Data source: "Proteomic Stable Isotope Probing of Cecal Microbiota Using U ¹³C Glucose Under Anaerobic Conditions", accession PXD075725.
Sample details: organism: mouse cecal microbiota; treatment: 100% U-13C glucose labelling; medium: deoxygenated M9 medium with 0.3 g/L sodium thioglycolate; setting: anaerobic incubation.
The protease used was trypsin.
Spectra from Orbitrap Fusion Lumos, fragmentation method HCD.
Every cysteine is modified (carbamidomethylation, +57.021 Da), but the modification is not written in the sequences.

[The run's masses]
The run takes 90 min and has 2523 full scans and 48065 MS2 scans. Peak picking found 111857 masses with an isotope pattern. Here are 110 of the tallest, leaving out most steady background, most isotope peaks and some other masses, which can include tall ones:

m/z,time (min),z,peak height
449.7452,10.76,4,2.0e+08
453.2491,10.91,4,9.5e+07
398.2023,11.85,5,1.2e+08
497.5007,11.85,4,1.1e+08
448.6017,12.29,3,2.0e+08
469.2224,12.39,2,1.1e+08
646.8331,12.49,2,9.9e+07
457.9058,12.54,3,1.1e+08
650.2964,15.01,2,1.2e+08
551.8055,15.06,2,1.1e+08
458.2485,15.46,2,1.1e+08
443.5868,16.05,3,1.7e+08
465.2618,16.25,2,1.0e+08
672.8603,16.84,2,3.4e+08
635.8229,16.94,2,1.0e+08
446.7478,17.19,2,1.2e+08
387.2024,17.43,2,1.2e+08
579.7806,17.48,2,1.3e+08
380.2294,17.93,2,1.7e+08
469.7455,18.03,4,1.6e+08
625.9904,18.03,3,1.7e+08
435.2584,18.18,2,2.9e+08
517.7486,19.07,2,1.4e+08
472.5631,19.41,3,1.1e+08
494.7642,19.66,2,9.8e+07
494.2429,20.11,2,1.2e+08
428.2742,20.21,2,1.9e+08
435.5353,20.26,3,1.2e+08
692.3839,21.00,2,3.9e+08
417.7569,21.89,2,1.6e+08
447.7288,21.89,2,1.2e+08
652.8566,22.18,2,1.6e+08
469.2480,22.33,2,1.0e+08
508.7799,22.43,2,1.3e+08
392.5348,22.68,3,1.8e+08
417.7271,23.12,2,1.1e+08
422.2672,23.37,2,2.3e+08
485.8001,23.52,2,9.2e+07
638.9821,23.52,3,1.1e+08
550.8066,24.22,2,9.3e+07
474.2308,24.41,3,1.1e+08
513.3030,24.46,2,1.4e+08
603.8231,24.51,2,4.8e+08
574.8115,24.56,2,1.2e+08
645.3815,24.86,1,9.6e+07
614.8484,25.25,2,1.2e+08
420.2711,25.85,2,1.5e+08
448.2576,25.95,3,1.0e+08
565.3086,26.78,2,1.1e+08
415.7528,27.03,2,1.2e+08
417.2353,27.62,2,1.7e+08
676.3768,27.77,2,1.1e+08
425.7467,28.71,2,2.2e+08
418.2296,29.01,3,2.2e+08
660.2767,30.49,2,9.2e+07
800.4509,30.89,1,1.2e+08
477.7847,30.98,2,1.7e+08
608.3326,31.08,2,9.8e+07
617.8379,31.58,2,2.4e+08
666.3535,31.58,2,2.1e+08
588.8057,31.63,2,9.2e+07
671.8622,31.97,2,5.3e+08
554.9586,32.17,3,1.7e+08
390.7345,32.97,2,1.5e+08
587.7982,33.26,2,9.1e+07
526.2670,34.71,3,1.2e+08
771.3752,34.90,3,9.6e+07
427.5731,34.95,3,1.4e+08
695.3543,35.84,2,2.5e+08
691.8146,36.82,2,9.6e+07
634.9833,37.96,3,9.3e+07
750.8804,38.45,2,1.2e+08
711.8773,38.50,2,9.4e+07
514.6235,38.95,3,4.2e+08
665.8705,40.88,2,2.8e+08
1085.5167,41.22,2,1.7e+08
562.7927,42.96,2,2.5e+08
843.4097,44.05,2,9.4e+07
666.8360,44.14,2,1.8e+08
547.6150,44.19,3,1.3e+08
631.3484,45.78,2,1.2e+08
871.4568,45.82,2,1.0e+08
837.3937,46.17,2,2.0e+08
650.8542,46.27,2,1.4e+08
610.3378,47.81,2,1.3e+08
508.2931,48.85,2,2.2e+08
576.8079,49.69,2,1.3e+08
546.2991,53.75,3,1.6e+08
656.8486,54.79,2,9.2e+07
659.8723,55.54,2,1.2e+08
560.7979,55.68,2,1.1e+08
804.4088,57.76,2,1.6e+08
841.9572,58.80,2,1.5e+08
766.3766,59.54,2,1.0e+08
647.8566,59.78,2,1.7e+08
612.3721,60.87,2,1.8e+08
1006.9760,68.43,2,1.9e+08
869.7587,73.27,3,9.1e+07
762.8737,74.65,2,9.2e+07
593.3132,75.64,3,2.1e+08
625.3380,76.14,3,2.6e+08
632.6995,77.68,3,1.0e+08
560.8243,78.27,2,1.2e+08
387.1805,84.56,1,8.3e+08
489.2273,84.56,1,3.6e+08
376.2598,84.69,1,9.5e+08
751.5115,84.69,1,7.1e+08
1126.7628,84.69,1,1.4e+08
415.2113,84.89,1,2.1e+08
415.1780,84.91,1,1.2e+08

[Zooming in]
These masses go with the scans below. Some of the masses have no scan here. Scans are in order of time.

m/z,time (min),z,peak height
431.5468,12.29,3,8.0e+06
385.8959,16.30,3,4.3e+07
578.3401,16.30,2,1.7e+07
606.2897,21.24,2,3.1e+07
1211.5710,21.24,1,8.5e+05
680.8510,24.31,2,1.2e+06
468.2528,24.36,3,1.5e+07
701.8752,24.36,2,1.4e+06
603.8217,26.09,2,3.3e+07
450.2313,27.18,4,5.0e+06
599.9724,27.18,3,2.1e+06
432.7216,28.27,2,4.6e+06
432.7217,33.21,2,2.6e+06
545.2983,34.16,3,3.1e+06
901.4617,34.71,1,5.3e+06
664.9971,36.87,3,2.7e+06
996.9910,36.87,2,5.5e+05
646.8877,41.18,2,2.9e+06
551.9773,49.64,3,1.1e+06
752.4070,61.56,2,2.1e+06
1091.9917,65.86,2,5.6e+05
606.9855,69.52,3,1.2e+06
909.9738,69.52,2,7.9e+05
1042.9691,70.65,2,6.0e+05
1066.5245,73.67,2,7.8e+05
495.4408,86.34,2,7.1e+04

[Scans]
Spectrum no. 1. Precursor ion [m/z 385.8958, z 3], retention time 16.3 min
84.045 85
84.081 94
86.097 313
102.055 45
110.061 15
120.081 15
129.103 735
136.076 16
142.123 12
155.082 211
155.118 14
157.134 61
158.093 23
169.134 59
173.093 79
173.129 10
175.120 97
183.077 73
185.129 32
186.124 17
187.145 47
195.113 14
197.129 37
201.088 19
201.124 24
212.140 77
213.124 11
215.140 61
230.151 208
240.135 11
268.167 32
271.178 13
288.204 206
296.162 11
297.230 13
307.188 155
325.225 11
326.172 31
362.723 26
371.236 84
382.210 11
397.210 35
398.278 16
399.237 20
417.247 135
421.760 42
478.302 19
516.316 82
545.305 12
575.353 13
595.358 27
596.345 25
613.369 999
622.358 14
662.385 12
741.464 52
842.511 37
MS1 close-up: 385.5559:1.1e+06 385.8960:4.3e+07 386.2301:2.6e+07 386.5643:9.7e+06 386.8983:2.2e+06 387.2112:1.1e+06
Fragment annotation: y1 +R = 175.12, y2 +L = 288.20, y3 +E = 417.25, y4 +V = 516.32, y5 +P = 613.37, y5(2+) = 307.19, y6 +K = 741.46, y6(2+) = 371.24, y7 +T = 842.51, y7(2+) = 421.76, y8(2+) +I = 478.30, b2 +EA = 201.09, y1-NH3 = 158.09, y2-NH3 = 271.18, y3-H2O = 399.24, y5-H2O = 595.36, y5-NH3 = 596.35, y6-NH3(2+) = 362.72, b2-H2O = 183.08, b3-H2O = 296.16, b4-H2O = 397.21, b6-H2O = 622.36, a1 = 102.06, a2 = 173.09, int AI-CO = 157.13, int PV-CO = 169.13, int AI = 185.13, int IT-CO = 187.15, int PV = 197.13, int TK-H2O = 212.14, int IT = 215.14, int TK = 230.15, int KPV = 325.23, int PVE = 326.17, imm. E-H2O = 84.05, imm. K-NH3 = 84.08, imm. L/I = 86.10
Possible peptides:
#1 EAITKPVELR (confident)

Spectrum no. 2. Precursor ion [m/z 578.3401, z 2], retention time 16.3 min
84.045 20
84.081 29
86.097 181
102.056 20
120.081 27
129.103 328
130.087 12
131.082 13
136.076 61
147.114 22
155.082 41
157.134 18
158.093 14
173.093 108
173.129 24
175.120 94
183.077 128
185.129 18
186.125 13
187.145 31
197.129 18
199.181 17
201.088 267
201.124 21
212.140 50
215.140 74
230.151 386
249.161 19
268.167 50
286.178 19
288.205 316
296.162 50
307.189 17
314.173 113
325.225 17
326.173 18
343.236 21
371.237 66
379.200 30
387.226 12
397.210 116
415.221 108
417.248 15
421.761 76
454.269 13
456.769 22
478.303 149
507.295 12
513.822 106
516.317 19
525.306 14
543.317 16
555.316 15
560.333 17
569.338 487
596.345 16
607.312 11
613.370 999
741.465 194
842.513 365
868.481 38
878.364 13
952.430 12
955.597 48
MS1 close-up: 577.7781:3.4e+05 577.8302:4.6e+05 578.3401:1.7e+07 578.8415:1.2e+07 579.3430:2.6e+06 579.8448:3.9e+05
The same neutral mass as scan 1, at another charge and at about the same time. Recurring here: scan 1's y4, y5, y5(2+), y6, y6(2+), y7, y7(2+) and y8(2+).
Fragment annotation: y1 +R = 175.12, y2 +L = 288.21, y3 +E = 417.25, y4 +V = 516.32, y5 +P = 613.37, y5(2+) = 307.19, y6 +K = 741.47, y6(2+) = 371.24, y7 +T = 842.51, y7(2+) = 421.76, y8 +I = 955.60, y8(2+) = 478.30, y9(2+) +A = 513.82, b2 +EA = 201.09, b3 +I = 314.17, b4 +T = 415.22, b5 +K = 543.32, b8 +PVE = 868.48, y1-NH3 = 158.09, y5-NH3 = 596.35, b2-H2O = 183.08, b3-H2O = 296.16, b4-H2O = 397.21, b5-H2O = 525.31, a1 = 102.06, a2 = 173.09, a3 = 286.18, a4 = 387.23, precursor-H2O(2+) = 569.34, int AI-CO = 157.13, int AI = 185.13, int IT-CO = 187.15, int PV = 197.13, int TK-H2O = 212.14, int IT = 215.14, int TK = 230.15, int KPV = 325.23, int PVE = 326.17, int ITK = 343.24, int KPVE = 454.27, imm. E-H2O = 84.05, imm. K-NH3 = 84.08, imm. L/I = 86.10
Possible peptides:
#1 EAITKPVELR (confident)

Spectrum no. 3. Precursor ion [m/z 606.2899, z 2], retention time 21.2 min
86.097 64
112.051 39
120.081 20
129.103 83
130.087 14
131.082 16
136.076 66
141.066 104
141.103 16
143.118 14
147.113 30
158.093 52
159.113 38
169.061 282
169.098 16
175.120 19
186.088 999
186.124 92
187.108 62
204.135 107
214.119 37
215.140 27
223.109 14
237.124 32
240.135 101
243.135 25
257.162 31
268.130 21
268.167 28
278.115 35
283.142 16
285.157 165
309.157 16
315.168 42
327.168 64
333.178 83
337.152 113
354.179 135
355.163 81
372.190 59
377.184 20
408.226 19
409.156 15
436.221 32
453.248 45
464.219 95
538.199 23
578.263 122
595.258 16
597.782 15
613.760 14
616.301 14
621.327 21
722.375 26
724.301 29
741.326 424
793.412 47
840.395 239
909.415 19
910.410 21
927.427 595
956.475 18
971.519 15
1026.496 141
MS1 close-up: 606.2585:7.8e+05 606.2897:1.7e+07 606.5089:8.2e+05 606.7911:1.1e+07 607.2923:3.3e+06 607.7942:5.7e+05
Fragment annotation: y1 +K = 147.11, y2 +G = 204.14, y3 +E = 333.18, y6 +FNM(ox) = 741.33, y7 +V = 840.40, y8 +S = 927.43, y8(2+) = 464.22, y9 +V = 1026.50, b2 +AN = 186.09, b3 +V = 285.16, b4 +S = 372.19, y1-H2O = 129.10, y1-NH3 = 130.09, y2-H2O = 186.12, y2-NH3 = 187.11, y3-H2O = 315.17, y6-NH3 = 724.30, y8-H2O = 909.42, b2-NH3 = 169.06, b3-NH3 = 268.13, b4-H2O = 354.18, b4-NH3 = 355.16, b5-H2O = 453.25, a2 = 158.09, a3 = 257.16, precursor-NH3(2+) = 597.78, int NV = 214.12, int FNM(ox) = 409.16, int FNM(ox)E = 538.20, imm. F = 120.08
Possible peptides:
#1 ANVSVFNM(ox)EGK (fairly confident)

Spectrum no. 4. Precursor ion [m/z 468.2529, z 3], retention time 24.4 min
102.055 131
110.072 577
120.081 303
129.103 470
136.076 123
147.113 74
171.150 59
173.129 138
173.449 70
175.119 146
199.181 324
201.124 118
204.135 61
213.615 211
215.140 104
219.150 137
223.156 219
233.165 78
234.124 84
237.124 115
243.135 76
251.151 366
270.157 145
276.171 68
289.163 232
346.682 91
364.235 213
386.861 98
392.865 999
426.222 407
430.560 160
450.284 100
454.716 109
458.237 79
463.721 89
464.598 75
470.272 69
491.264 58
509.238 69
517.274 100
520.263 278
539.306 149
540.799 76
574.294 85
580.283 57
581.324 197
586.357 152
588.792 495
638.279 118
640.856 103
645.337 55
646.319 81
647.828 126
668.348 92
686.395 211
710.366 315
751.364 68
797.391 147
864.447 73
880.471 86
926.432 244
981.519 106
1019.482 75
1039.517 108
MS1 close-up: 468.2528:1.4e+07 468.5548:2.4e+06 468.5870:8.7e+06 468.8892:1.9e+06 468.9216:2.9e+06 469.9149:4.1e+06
Fragment annotation: y1 +R = 175.12, y2 +N = 289.16, y3 +H = 426.22, y3(2+) = 213.62, y4 +L = 539.31, y4(2+) = 270.16, y5 +E = 668.35, y6 +E = 797.39, y7 +E = 926.43, y7(2+) = 463.72, y8 +L = 1039.52, y8(2+) = 520.26, y9(2+) +H = 588.79, y9(3+) = 392.87, y10(2+) +L = 645.34, y10(3+) = 430.56, b3 +LLH = 364.24, b7 = 864.45, y7-H2O(2+) = 454.72, y9-NH3(2+) = 580.28, a2 = 199.18, int HLEE = 509.24, imm. E = 102.06, imm. H = 110.07
Possible peptides:
#1 LLHLEEELHNR (confident)

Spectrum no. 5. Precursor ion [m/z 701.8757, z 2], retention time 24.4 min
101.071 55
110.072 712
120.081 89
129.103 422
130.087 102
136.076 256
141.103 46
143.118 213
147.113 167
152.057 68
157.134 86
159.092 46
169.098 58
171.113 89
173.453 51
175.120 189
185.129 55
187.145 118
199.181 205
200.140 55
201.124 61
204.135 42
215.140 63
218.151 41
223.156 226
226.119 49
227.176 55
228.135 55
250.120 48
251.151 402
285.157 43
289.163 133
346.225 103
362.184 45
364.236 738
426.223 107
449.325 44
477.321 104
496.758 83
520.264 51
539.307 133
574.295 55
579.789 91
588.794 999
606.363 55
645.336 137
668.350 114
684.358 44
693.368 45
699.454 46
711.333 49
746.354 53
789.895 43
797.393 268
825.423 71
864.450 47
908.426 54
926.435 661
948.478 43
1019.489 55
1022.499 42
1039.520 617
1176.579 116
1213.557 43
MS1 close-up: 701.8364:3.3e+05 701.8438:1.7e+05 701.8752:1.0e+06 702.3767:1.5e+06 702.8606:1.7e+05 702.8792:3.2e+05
The same neutral mass as scan 4, at another charge and at about the same time. The peaks in common include that scan's y4, y5, y6, y7, y8, y8(2+), y9(2+) and y10(2+).
Fragment annotation: y1 +R = 175.12, y2 +N = 289.16, y3 +H = 426.22, y4 +L = 539.31, y5 +E = 668.35, y6 +E = 797.39, y7 +E = 926.44, y8 +L = 1039.52, y8(2+) = 520.26, y9 +H = 1176.58, y9(2+) = 588.79, y10(2+) +L = 645.34, b2 +LL = 227.18, b3 +H = 364.24, b4 +L = 477.32, b5 +E = 606.36, b7 +EE = 864.45, y7-H2O = 908.43, y8-NH3 = 1022.50, y9-H2O(2+) = 579.79, b3-H2O = 346.23, a2 = 199.18, a4 = 449.33, precursor-NH3(2+) = 693.37, int LH-CO = 223.16, int LH = 251.15, imm. H = 110.07
Possible peptides:
#1 LLHLEEELHNR (confident)

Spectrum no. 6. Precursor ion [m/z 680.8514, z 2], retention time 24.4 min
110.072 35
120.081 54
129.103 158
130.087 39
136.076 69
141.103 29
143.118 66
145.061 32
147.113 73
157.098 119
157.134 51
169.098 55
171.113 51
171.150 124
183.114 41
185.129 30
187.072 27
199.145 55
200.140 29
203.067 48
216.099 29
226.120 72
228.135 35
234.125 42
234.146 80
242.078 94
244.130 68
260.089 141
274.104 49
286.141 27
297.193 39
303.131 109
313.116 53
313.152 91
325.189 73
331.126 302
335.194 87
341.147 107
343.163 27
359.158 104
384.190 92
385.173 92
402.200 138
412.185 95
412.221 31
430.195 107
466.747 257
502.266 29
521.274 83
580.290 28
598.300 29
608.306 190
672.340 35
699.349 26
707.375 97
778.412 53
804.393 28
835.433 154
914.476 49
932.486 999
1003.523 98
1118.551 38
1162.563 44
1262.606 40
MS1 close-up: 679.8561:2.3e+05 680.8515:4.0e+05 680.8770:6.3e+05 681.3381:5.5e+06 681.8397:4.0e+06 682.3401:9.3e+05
Fragment annotation: y1 +K = 147.11, y2 +S = 234.15, y12 = 1162.56, b2 +VV = 199.15, y1-H2O = 129.10, y1-NH3 = 130.09, a2 = 171.15, precursor-NH3(2+) = 672.34
Possible peptides:
#1 VVADDASVAAEVSK (tentative)
Apparently also in the isolation window: VGSDAPGAVSWTSK (2+), giving b2 = 157.10, b3 = 244.13, y3 = 335.19, b4 = 359.16, b5 = 430.20, y4 = 521.27, y5 = 608.31, y6 = 707.38, y7 = 778.41, y8 = 835.43, y9 = 932.49, y10 = 1003.52, y11 = 1118.55, y13 = 1262.61

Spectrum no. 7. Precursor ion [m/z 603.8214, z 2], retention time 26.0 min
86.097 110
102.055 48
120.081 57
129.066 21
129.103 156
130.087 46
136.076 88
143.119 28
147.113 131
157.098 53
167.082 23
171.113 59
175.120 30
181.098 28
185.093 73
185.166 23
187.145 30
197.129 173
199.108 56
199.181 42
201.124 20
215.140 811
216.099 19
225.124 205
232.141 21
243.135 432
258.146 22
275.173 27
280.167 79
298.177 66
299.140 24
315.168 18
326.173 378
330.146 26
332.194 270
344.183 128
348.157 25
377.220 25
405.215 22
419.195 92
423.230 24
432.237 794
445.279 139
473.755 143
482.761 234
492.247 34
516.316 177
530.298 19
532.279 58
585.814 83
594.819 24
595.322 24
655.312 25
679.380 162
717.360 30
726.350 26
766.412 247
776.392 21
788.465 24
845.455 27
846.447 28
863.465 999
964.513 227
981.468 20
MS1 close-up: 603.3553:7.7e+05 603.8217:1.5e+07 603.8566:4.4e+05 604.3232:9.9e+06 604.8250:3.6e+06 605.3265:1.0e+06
Fragment annotation: y1 +K = 147.11, y2 +Q = 275.17, y3 +G = 332.19, y4 +I = 445.28, y5 +A = 516.32, y6 +Y = 679.38, y7 +S = 766.41, y8 +P = 863.47, y8(2+) = 432.24, y9 +T = 964.51, y9(2+) = 482.76, b2 +EL = 243.14, b3 +T = 344.18, y1-H2O = 129.10, y1-NH3 = 130.09, y2-NH3 = 258.15, y3-NH3 = 315.17, y8-H2O = 845.46, y8-NH3 = 846.45, y9-H2O(2+) = 473.76, y10-H2O(2+) = 530.30, b2-H2O = 225.12, b3-H2O = 326.17, b4-H2O = 423.23, a1 = 102.06, a2 = 215.14, precursor-H2O(2+) = 594.82, int IG-CO = 143.12, int PS-CO = 157.10, int PS-H2O = 167.08, int IG = 171.11, int TP-H2O = 181.10, int PS = 185.09, int TP = 199.11, int PSY-H2O = 330.15, int PSY = 348.16, int YAIG = 405.22, int PSYA = 419.20, int PSYAI = 532.28, imm. L/I = 86.10, imm. Y = 136.08, precursor-H2O(2+) 13C = 595.32
Possible peptides:
#1 ELTPSYAIGQK (confident)

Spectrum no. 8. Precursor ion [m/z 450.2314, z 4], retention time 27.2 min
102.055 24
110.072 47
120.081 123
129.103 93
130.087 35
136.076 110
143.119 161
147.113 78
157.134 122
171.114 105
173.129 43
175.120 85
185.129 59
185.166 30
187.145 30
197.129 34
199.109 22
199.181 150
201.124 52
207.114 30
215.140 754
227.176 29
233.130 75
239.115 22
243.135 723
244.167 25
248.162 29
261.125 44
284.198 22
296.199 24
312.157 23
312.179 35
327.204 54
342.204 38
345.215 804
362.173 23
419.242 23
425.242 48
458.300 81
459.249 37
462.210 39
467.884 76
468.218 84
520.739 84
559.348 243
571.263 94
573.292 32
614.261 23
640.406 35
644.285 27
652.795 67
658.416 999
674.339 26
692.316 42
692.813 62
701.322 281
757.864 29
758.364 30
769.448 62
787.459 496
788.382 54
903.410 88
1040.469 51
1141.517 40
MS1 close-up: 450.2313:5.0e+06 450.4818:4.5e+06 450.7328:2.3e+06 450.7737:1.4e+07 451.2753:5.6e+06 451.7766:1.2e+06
Fragment annotation: y1 +R = 175.12, y2 +H = 312.18, y3 +F = 459.25, y4 +N = 573.29, y5 +T = 674.34, y6 +N = 788.38, y7 +D = 903.41, y8 +H = 1040.47, y8(2+) = 520.74, y9 +T = 1141.52, y9(2+) = 571.26, y10(2+) +Y = 652.80, y11(2+) +P = 701.32, y11(3+) = 467.88, y12(2+) +I = 757.86, b2 +VA = 171.11, b3 +I = 284.20, y10-NH3(2+) = 644.29, y11-H2O(2+) = 692.32, y11-NH3(2+) = 692.81, a2 = 143.12, int PYT = 362.17, int PYTHD = 614.26, imm. H = 110.07, imm. F = 120.08, imm. Y = 136.08, y11(3+) 13C = 468.22, y12(2+) 13C = 758.36
Possible peptides:
#1 VAIIPYTHDNTNFHR (confident)

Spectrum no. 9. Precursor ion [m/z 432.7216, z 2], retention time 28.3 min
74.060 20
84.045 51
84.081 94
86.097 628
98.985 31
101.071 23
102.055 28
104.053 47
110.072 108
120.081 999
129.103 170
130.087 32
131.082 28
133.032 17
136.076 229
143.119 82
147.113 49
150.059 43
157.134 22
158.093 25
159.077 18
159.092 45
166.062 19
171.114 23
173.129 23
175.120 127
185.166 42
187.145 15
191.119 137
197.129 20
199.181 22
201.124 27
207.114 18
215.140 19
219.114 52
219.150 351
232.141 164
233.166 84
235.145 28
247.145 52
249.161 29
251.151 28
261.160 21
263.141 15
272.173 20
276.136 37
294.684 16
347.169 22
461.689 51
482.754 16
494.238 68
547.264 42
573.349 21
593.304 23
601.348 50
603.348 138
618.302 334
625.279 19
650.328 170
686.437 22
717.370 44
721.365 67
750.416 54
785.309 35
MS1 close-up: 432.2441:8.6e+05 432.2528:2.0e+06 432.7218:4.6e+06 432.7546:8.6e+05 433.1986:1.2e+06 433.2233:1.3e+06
Fragment annotation: y1 +R = 175.12, y4 +DWA = 547.26, y5 +A = 618.30, y6 +V = 717.37, b2 +FV = 247.15, y1-NH3 = 158.09, a2 = 219.15, imm. F = 120.08, imm. W = 159.09
Possible peptides:
#1 FVADWAR (fairly confident)

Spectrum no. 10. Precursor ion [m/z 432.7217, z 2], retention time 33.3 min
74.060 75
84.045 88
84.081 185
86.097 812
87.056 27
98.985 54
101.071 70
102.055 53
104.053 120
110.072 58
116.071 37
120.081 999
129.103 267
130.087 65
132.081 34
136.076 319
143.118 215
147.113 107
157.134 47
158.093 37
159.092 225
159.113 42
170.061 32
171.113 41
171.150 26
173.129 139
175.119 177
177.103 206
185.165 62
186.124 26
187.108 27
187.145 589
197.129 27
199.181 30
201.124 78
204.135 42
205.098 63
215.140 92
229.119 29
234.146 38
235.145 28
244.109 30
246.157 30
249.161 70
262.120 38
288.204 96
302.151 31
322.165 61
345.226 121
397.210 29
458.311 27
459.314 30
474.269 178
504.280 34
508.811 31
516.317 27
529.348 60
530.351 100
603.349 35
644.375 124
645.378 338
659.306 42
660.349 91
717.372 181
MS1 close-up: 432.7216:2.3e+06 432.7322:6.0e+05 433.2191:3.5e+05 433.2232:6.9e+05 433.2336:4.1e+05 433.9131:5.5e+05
Fragment annotation: y1 +R = 175.12, y2 +A = 246.16, y3 +V = 345.23, y4 +E = 474.27, y5 +W = 660.35, y6 +G = 717.37, b2 +FG = 205.10, y1-NH3 = 158.09, y5-NH3(2+) = 322.17, a2 = 177.10, imm. E-H2O = 84.05, imm. E = 102.06, imm. F = 120.08, imm. W = 159.09
Possible peptides:
#1 FGWEVAR (confident)

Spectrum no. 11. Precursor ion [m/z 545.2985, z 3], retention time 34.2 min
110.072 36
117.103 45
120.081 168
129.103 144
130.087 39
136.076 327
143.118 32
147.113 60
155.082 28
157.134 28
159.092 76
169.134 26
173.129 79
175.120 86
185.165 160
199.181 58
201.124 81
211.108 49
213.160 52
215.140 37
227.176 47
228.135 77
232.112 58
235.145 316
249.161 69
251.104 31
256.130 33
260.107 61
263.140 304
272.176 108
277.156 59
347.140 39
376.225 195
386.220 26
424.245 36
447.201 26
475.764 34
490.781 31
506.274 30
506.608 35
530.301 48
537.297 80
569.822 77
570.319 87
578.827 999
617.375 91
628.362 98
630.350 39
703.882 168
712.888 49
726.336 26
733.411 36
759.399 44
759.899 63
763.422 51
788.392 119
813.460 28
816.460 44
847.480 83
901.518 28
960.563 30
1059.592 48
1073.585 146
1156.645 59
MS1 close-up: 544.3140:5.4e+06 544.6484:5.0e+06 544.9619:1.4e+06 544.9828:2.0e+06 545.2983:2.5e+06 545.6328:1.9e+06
Fragment annotation: y1 +R = 175.12, y8 = 847.48, y8(2+) = 424.25, y9 +I = 960.56, y12(2+) +NNA = 630.35, y13(2+) +F = 703.88, b2 +VQ = 228.14, y14-NH3(2+) = 759.40, b2-NH3 = 211.11, imm. F = 120.08, imm. Y = 136.08, y14-NH3(2+) 13C = 759.90
Possible peptides:
#1 VQFNNAIGPYKGGIR (tentative)
#2 VQFNNAIGPYKGGLR (tentative)

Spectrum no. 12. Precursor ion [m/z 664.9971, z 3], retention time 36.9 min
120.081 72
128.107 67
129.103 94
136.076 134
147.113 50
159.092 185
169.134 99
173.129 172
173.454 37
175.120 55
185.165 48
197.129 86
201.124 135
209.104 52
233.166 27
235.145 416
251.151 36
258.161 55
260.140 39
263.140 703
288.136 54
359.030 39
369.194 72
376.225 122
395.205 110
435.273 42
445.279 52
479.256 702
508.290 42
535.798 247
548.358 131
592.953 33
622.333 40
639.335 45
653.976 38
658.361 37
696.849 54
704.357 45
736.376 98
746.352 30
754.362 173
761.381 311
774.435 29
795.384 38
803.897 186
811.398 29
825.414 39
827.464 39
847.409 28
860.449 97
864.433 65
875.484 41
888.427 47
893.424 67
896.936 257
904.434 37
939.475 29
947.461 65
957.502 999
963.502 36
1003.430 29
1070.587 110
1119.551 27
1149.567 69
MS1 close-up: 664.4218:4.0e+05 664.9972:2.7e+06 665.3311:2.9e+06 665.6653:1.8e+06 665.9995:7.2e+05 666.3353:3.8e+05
Fragment annotation: y1 +R = 175.12, y3 +GY = 395.21, y4 +I = 508.29, y5 +N = 622.33, y6 +N = 736.38, y7 +Q = 864.43, y8 +V = 963.50, y10 +GE = 1149.57, y11(2+) +K = 639.34, y12(2+) +D = 696.85, y13(2+) +D = 754.36, y14(2+) +V = 803.90, y15(2+) +W = 896.94, y16(2+) +T = 947.46, b2 +VT = 201.12, y7-NH3 = 847.41, y14-NH3(2+) = 795.38, y15-NH3(2+) = 888.43, b3-H2O = 369.19, a2 = 173.13, imm. Y = 136.08, imm. W = 159.09
Possible peptides:
#1 VTWVDDKGEVQNNIGYR (confident)

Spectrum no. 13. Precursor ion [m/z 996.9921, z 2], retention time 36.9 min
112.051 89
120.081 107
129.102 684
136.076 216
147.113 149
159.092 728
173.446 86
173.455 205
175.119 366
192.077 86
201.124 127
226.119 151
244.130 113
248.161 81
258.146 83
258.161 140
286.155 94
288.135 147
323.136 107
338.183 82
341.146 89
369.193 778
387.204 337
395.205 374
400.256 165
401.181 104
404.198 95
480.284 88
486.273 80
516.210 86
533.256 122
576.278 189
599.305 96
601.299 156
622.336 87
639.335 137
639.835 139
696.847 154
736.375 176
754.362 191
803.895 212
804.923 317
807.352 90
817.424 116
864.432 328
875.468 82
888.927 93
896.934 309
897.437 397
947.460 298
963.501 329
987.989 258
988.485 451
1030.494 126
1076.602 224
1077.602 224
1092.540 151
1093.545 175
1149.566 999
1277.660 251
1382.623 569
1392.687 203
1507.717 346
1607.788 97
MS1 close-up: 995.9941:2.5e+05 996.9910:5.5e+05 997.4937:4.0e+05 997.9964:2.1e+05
The same neutral mass as scan 12, at another charge and at about the same time. Shared peaks include scan 12's y8, y10, y11(2+), y12(2+), y13(2+), y14(2+), y15(2+) and y16(2+).
Fragment annotation: y1 +R = 175.12, y2 +Y = 338.18, y3 +G = 395.21, y5 +NI = 622.34, y6 +N = 736.38, y7 +Q = 864.43, y8 +V = 963.50, y9 +E = 1092.54, y10 +G = 1149.57, y11 +K = 1277.66, y11(2+) = 639.34, y12 +D = 1392.69, y12(2+) = 696.85, y13 +D = 1507.72, y13(2+) = 754.36, y14(2+) +V = 803.90, y15(2+) +W = 896.93, y16(2+) +T = 947.46, b2 +VT = 201.12, b3 +W = 387.20, b4 +V = 486.27, b5 +D = 601.30, b9 = 1030.49, b3-H2O = 369.19, precursor-H2O(2+) = 987.99, precursor-NH3(2+) = 988.49, int DK = 244.13, int WV-CO = 258.16, int WV = 286.16, int TW = 288.14, int WVD = 401.18, int WVDD = 516.21, imm. Y = 136.08, imm. W = 159.09, y11(2+) 13C = 639.84, y15(2+) 13C = 897.44, y9 13C = 1093.55
Possible peptides:
#1 VTWVDDKGEVQNNIGYR (confident)

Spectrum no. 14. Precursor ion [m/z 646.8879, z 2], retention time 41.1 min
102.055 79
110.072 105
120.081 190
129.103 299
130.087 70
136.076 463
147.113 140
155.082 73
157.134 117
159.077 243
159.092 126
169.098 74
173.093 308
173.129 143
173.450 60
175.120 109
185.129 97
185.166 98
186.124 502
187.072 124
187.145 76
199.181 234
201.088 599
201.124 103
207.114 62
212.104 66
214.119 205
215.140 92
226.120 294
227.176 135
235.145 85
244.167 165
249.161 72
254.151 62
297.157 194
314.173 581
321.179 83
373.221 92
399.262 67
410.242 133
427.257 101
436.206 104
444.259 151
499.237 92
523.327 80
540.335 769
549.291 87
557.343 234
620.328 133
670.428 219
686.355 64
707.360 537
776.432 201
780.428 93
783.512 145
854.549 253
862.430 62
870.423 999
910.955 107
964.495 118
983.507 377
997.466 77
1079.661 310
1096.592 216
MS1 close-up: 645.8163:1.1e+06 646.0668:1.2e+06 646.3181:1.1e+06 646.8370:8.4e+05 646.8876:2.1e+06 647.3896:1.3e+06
Fragment annotation: y1 +R = 175.12, y3 +PT = 373.22, y4 +A = 444.26, y5 +I = 557.34, y6 +I = 670.43, y7 +L = 783.51, y8 +A = 854.55, y10 +PQ = 1079.66, y10(2+) = 540.34, b2 +NV = 214.12, a2 = 186.12, int PQA = 297.16, int PQAL = 410.24, int PQALI = 523.33
Possible peptides:
#1 NVPQALIIAPTR (confident)

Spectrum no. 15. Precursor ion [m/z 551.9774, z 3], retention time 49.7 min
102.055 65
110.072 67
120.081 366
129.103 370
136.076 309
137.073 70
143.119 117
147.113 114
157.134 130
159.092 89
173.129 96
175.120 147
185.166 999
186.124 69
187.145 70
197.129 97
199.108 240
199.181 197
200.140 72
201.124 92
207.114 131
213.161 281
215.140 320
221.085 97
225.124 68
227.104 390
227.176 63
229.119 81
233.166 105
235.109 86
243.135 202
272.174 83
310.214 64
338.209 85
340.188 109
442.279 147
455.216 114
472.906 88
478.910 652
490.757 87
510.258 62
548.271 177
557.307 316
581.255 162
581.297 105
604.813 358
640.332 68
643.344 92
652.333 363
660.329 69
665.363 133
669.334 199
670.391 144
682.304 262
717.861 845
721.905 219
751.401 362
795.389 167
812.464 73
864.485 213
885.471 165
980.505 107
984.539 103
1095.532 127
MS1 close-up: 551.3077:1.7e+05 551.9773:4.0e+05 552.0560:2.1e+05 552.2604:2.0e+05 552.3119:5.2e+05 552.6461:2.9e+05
Fragment annotation: y1 +R = 175.12, y2 +P = 272.17, y3(2+) +V = 186.12, y4 +A = 442.28, y5 +D = 557.31, y6 +I = 670.39, b2 +KA = 200.14, b6 = 643.34, b8 +LE = 885.47, b9 +V = 984.54, imm. E = 102.06
Possible peptides:
#1 KAIDNTLEVIDAVPR (fairly confident)

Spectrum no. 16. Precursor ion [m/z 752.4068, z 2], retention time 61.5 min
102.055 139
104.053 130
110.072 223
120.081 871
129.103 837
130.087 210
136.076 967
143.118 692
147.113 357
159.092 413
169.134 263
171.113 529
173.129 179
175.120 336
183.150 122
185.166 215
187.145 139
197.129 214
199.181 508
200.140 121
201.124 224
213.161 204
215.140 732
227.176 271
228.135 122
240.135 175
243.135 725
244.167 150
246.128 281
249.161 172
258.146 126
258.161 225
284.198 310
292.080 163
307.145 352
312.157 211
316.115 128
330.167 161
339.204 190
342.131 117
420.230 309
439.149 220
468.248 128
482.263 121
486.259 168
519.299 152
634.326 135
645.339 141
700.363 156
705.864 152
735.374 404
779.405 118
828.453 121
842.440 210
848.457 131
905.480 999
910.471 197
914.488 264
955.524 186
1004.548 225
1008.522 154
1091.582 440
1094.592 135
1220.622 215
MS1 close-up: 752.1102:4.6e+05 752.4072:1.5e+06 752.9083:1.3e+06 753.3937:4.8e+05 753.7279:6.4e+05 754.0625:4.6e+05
Fragment annotation: no assignments
Possible peptides: unidentified

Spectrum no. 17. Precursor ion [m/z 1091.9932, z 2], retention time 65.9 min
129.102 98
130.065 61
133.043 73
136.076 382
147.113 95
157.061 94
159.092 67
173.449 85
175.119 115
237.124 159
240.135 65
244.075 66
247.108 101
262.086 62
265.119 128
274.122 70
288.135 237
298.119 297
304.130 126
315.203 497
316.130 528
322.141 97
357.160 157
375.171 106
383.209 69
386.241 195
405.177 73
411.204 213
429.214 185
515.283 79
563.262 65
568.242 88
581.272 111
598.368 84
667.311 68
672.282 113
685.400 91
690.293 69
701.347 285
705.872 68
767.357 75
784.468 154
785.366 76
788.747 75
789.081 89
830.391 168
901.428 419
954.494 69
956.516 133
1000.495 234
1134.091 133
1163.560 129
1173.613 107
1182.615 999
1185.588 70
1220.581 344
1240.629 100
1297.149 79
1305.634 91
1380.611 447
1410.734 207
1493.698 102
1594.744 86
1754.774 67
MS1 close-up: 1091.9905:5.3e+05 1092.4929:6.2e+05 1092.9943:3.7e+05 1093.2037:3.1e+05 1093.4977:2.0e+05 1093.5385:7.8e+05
Fragment annotation: y1 +K = 147.11, y3 +PA = 315.20, y4 +A = 386.24, y5 +E = 515.28, y7 +GE = 701.35, y8 +E = 830.39, y9 +A = 901.43, y10 +V = 1000.50, y11 +Y = 1163.56, y12 +G = 1220.58, y13 +C = 1380.61, y14 +I = 1493.70, y15 +T = 1594.74, y16 +C = 1754.77, b2 +EW = 316.13, b3 +I = 429.21, b5 +CT = 690.29, y1-H2O = 129.10, b2-H2O = 298.12, b3-H2O = 411.20, b5-H2O = 672.28, b6-H2O = 785.37, a2 = 288.14, int APA = 240.14, int CT-H2O = 244.08, int CT = 262.09, int IC = 274.12, int ICT-H2O = 357.16, int ICT = 375.17, imm. C(cam) = 133.04, imm. Y = 136.08, imm. W = 159.09
Possible peptides:
#1 EWICTICGYVAEGEEAPAK (confident)

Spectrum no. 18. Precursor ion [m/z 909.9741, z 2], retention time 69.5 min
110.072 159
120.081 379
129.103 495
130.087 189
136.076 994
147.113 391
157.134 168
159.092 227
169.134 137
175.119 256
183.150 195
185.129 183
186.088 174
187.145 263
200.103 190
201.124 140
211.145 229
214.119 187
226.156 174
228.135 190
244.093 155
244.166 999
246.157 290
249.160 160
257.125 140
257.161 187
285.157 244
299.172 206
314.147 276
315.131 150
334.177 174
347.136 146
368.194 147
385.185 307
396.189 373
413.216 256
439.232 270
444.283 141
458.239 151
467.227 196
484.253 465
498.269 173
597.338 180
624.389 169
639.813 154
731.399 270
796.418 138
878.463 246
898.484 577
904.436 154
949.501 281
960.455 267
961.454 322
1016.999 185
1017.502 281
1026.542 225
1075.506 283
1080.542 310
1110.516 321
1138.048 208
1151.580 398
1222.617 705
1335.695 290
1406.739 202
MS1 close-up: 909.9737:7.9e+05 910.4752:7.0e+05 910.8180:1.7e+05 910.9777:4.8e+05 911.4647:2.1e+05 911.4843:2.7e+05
Fragment annotation: y1 +K = 147.11, y2 +P = 244.17, y4 +SI = 444.28, y7 +GTE = 731.40, y8 +F = 878.46, y9 +A = 949.50, y10 +M = 1080.54, y11 +A = 1151.58, y12 +A = 1222.62, y13 +I = 1335.70, y14 +A = 1406.74, b3 +VGG = 214.12, b4 +A = 285.16, b5 +Q = 413.22, b6 +A = 484.25, b7 +I = 597.34, y1-NH3 = 130.09, y2-H2O = 226.16, b5-NH3 = 396.19, b6-NH3 = 467.23, a2 = 129.10, a4 = 257.16, int AI-CO = 157.13, int IP-CO = 183.15, int AI = 185.13, int GGA = 186.09, int AQ = 200.10, int SI = 201.12, int IP = 211.15, int GAQ = 257.13, int GGAQ = 314.15, imm. F = 120.08
Possible peptides:
#1 VGGAQAIAAMAFGTESIPK (confident)

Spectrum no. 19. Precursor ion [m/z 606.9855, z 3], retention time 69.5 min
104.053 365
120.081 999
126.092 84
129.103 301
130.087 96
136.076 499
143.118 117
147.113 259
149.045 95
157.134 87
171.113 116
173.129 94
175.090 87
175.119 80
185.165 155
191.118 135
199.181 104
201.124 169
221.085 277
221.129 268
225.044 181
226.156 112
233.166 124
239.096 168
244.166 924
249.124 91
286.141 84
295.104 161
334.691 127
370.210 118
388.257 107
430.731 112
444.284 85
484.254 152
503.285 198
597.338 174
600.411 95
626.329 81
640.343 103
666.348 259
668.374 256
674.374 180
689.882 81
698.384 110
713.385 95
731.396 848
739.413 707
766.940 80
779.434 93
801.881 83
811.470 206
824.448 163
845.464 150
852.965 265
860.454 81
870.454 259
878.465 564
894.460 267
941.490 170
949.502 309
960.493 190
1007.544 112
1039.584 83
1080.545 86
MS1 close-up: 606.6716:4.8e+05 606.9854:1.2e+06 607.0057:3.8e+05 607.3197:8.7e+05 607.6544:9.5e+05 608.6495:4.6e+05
Same neutral mass as scan 18, at another charge and at about the same time. Recurring here: that scan's b7, y1, y2, y4, y7, y8, y9 and y10.
Fragment annotation: y1 +K = 147.11, y2 +P = 244.17, y4 +SI = 444.28, y6 +TE = 674.37, y7 +G = 731.40, y8 +F = 878.47, y9 +A = 949.50, y10 +M = 1080.55, b6 = 484.25, b7 +I = 597.34, b8 +A = 668.37, b9 +A = 739.41, b10 +M = 870.45, b11 +A = 941.49, y1-NH3 = 130.09, y2-H2O = 226.16, y7-H2O = 713.39, y8-H2O(2+) = 430.73, a2 = 129.10, int SI-CO = 173.13, int SI = 201.12, imm. M = 104.05, imm. F = 120.08
Possible peptides:
#1 VGGAQAIAAMAFGTESIPK (confident)

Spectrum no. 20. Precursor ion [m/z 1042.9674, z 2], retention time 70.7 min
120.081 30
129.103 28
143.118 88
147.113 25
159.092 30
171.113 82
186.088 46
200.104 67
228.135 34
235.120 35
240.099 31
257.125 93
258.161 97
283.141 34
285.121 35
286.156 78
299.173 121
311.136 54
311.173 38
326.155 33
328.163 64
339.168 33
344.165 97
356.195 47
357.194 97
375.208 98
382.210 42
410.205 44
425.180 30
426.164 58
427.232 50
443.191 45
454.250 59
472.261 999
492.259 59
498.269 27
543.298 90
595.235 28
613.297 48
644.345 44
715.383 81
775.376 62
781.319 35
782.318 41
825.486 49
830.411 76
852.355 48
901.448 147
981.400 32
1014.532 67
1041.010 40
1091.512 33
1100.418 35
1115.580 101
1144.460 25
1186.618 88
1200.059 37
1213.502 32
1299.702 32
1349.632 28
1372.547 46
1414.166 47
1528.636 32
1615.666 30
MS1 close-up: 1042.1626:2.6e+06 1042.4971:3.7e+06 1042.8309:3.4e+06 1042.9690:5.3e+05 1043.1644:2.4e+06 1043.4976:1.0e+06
Fragment annotation: y4 = 595.24, y5 +W = 781.32, y6 +A = 852.36, y7 +E = 981.40, y8 +Y = 1144.46, y10 +NN = 1372.55, y12 +GV = 1528.64, y13 +S = 1615.67, b2 +WV = 286.16, b3 +A = 357.19, a2 = 258.16, imm. W = 159.09
Possible peptides:
#1 WVALSGVNNYEAWCEMR (fairly confident)

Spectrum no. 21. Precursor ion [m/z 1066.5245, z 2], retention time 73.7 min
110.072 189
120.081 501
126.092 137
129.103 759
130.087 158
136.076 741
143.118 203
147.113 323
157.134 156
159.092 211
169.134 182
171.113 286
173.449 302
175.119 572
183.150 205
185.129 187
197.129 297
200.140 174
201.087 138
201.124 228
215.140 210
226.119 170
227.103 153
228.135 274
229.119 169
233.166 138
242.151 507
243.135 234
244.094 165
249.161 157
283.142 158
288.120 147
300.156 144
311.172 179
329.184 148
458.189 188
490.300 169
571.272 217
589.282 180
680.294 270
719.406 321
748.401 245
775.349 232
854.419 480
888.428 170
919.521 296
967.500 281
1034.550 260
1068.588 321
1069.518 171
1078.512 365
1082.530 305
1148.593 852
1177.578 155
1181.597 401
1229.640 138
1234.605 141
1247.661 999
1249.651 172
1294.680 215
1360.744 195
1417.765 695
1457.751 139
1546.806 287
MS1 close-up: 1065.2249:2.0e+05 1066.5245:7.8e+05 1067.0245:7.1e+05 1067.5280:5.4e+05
Fragment annotation: y1 +R = 175.12, y8 = 854.42, y9 +L = 967.50, y10 +D = 1082.53, y11 +V = 1181.60, y12 +I = 1294.68, y13 +Y = 1457.75, b2 +IN = 228.14, a2 = 200.14, imm. F = 120.08, imm. Y = 136.08
Possible peptides:
#1 INNGEFYIVDLPGYGYAAR (fairly confident)

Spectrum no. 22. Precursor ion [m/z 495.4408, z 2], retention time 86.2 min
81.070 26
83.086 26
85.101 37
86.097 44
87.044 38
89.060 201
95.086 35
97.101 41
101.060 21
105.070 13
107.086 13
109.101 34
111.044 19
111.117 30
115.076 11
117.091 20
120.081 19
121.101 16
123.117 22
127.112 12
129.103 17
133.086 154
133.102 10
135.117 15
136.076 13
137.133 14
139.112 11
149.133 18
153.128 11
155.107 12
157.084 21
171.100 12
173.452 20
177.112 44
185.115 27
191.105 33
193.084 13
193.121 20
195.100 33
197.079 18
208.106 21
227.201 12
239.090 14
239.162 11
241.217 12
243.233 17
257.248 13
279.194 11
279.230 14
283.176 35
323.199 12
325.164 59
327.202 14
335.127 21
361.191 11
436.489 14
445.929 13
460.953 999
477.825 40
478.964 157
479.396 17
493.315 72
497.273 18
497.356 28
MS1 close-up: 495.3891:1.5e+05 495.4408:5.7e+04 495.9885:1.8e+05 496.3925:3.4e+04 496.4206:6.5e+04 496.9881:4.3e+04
Fragment annotation: no assignments
Possible peptides: not identified

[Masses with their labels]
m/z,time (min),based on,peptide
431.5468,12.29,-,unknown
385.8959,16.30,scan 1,EAITKPVELR
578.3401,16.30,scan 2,EAITKPVELR
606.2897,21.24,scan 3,ANVSVFNM(ox)EGK
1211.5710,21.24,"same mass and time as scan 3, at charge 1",ANVSVFNM(ox)EGK
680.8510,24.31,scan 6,VVADDASVAAEVSK (uncertain)
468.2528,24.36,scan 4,LLHLEEELHNR
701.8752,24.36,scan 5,LLHLEEELHNR
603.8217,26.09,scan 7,ELTPSYAIGQK
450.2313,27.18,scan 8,VAIIPYTHDNTNFHR
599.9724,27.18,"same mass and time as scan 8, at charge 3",VAIIPYTHDNTNFHR
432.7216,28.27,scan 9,FVADWAR
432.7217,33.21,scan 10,FGWEVAR
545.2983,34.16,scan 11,VQFNNAIGPYKGGIR (I or L uncertain)
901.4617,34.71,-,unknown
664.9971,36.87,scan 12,VTWVDDKGEVQNNIGYR
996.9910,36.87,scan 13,VTWVDDKGEVQNNIGYR
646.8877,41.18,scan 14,NVPQALIIAPTR
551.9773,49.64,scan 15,KAIDNTLEVIDAVPR
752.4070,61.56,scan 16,unknown
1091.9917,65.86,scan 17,EWICTICGYVAEGEEAPAK
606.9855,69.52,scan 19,VGGAQAIAAMAFGTESIPK
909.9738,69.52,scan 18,VGGAQAIAAMAFGTESIPK
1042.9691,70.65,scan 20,WVALSGVNNYEAWCEMR
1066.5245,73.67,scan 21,INNGEFYIVDLPGYGYAAR
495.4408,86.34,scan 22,unknown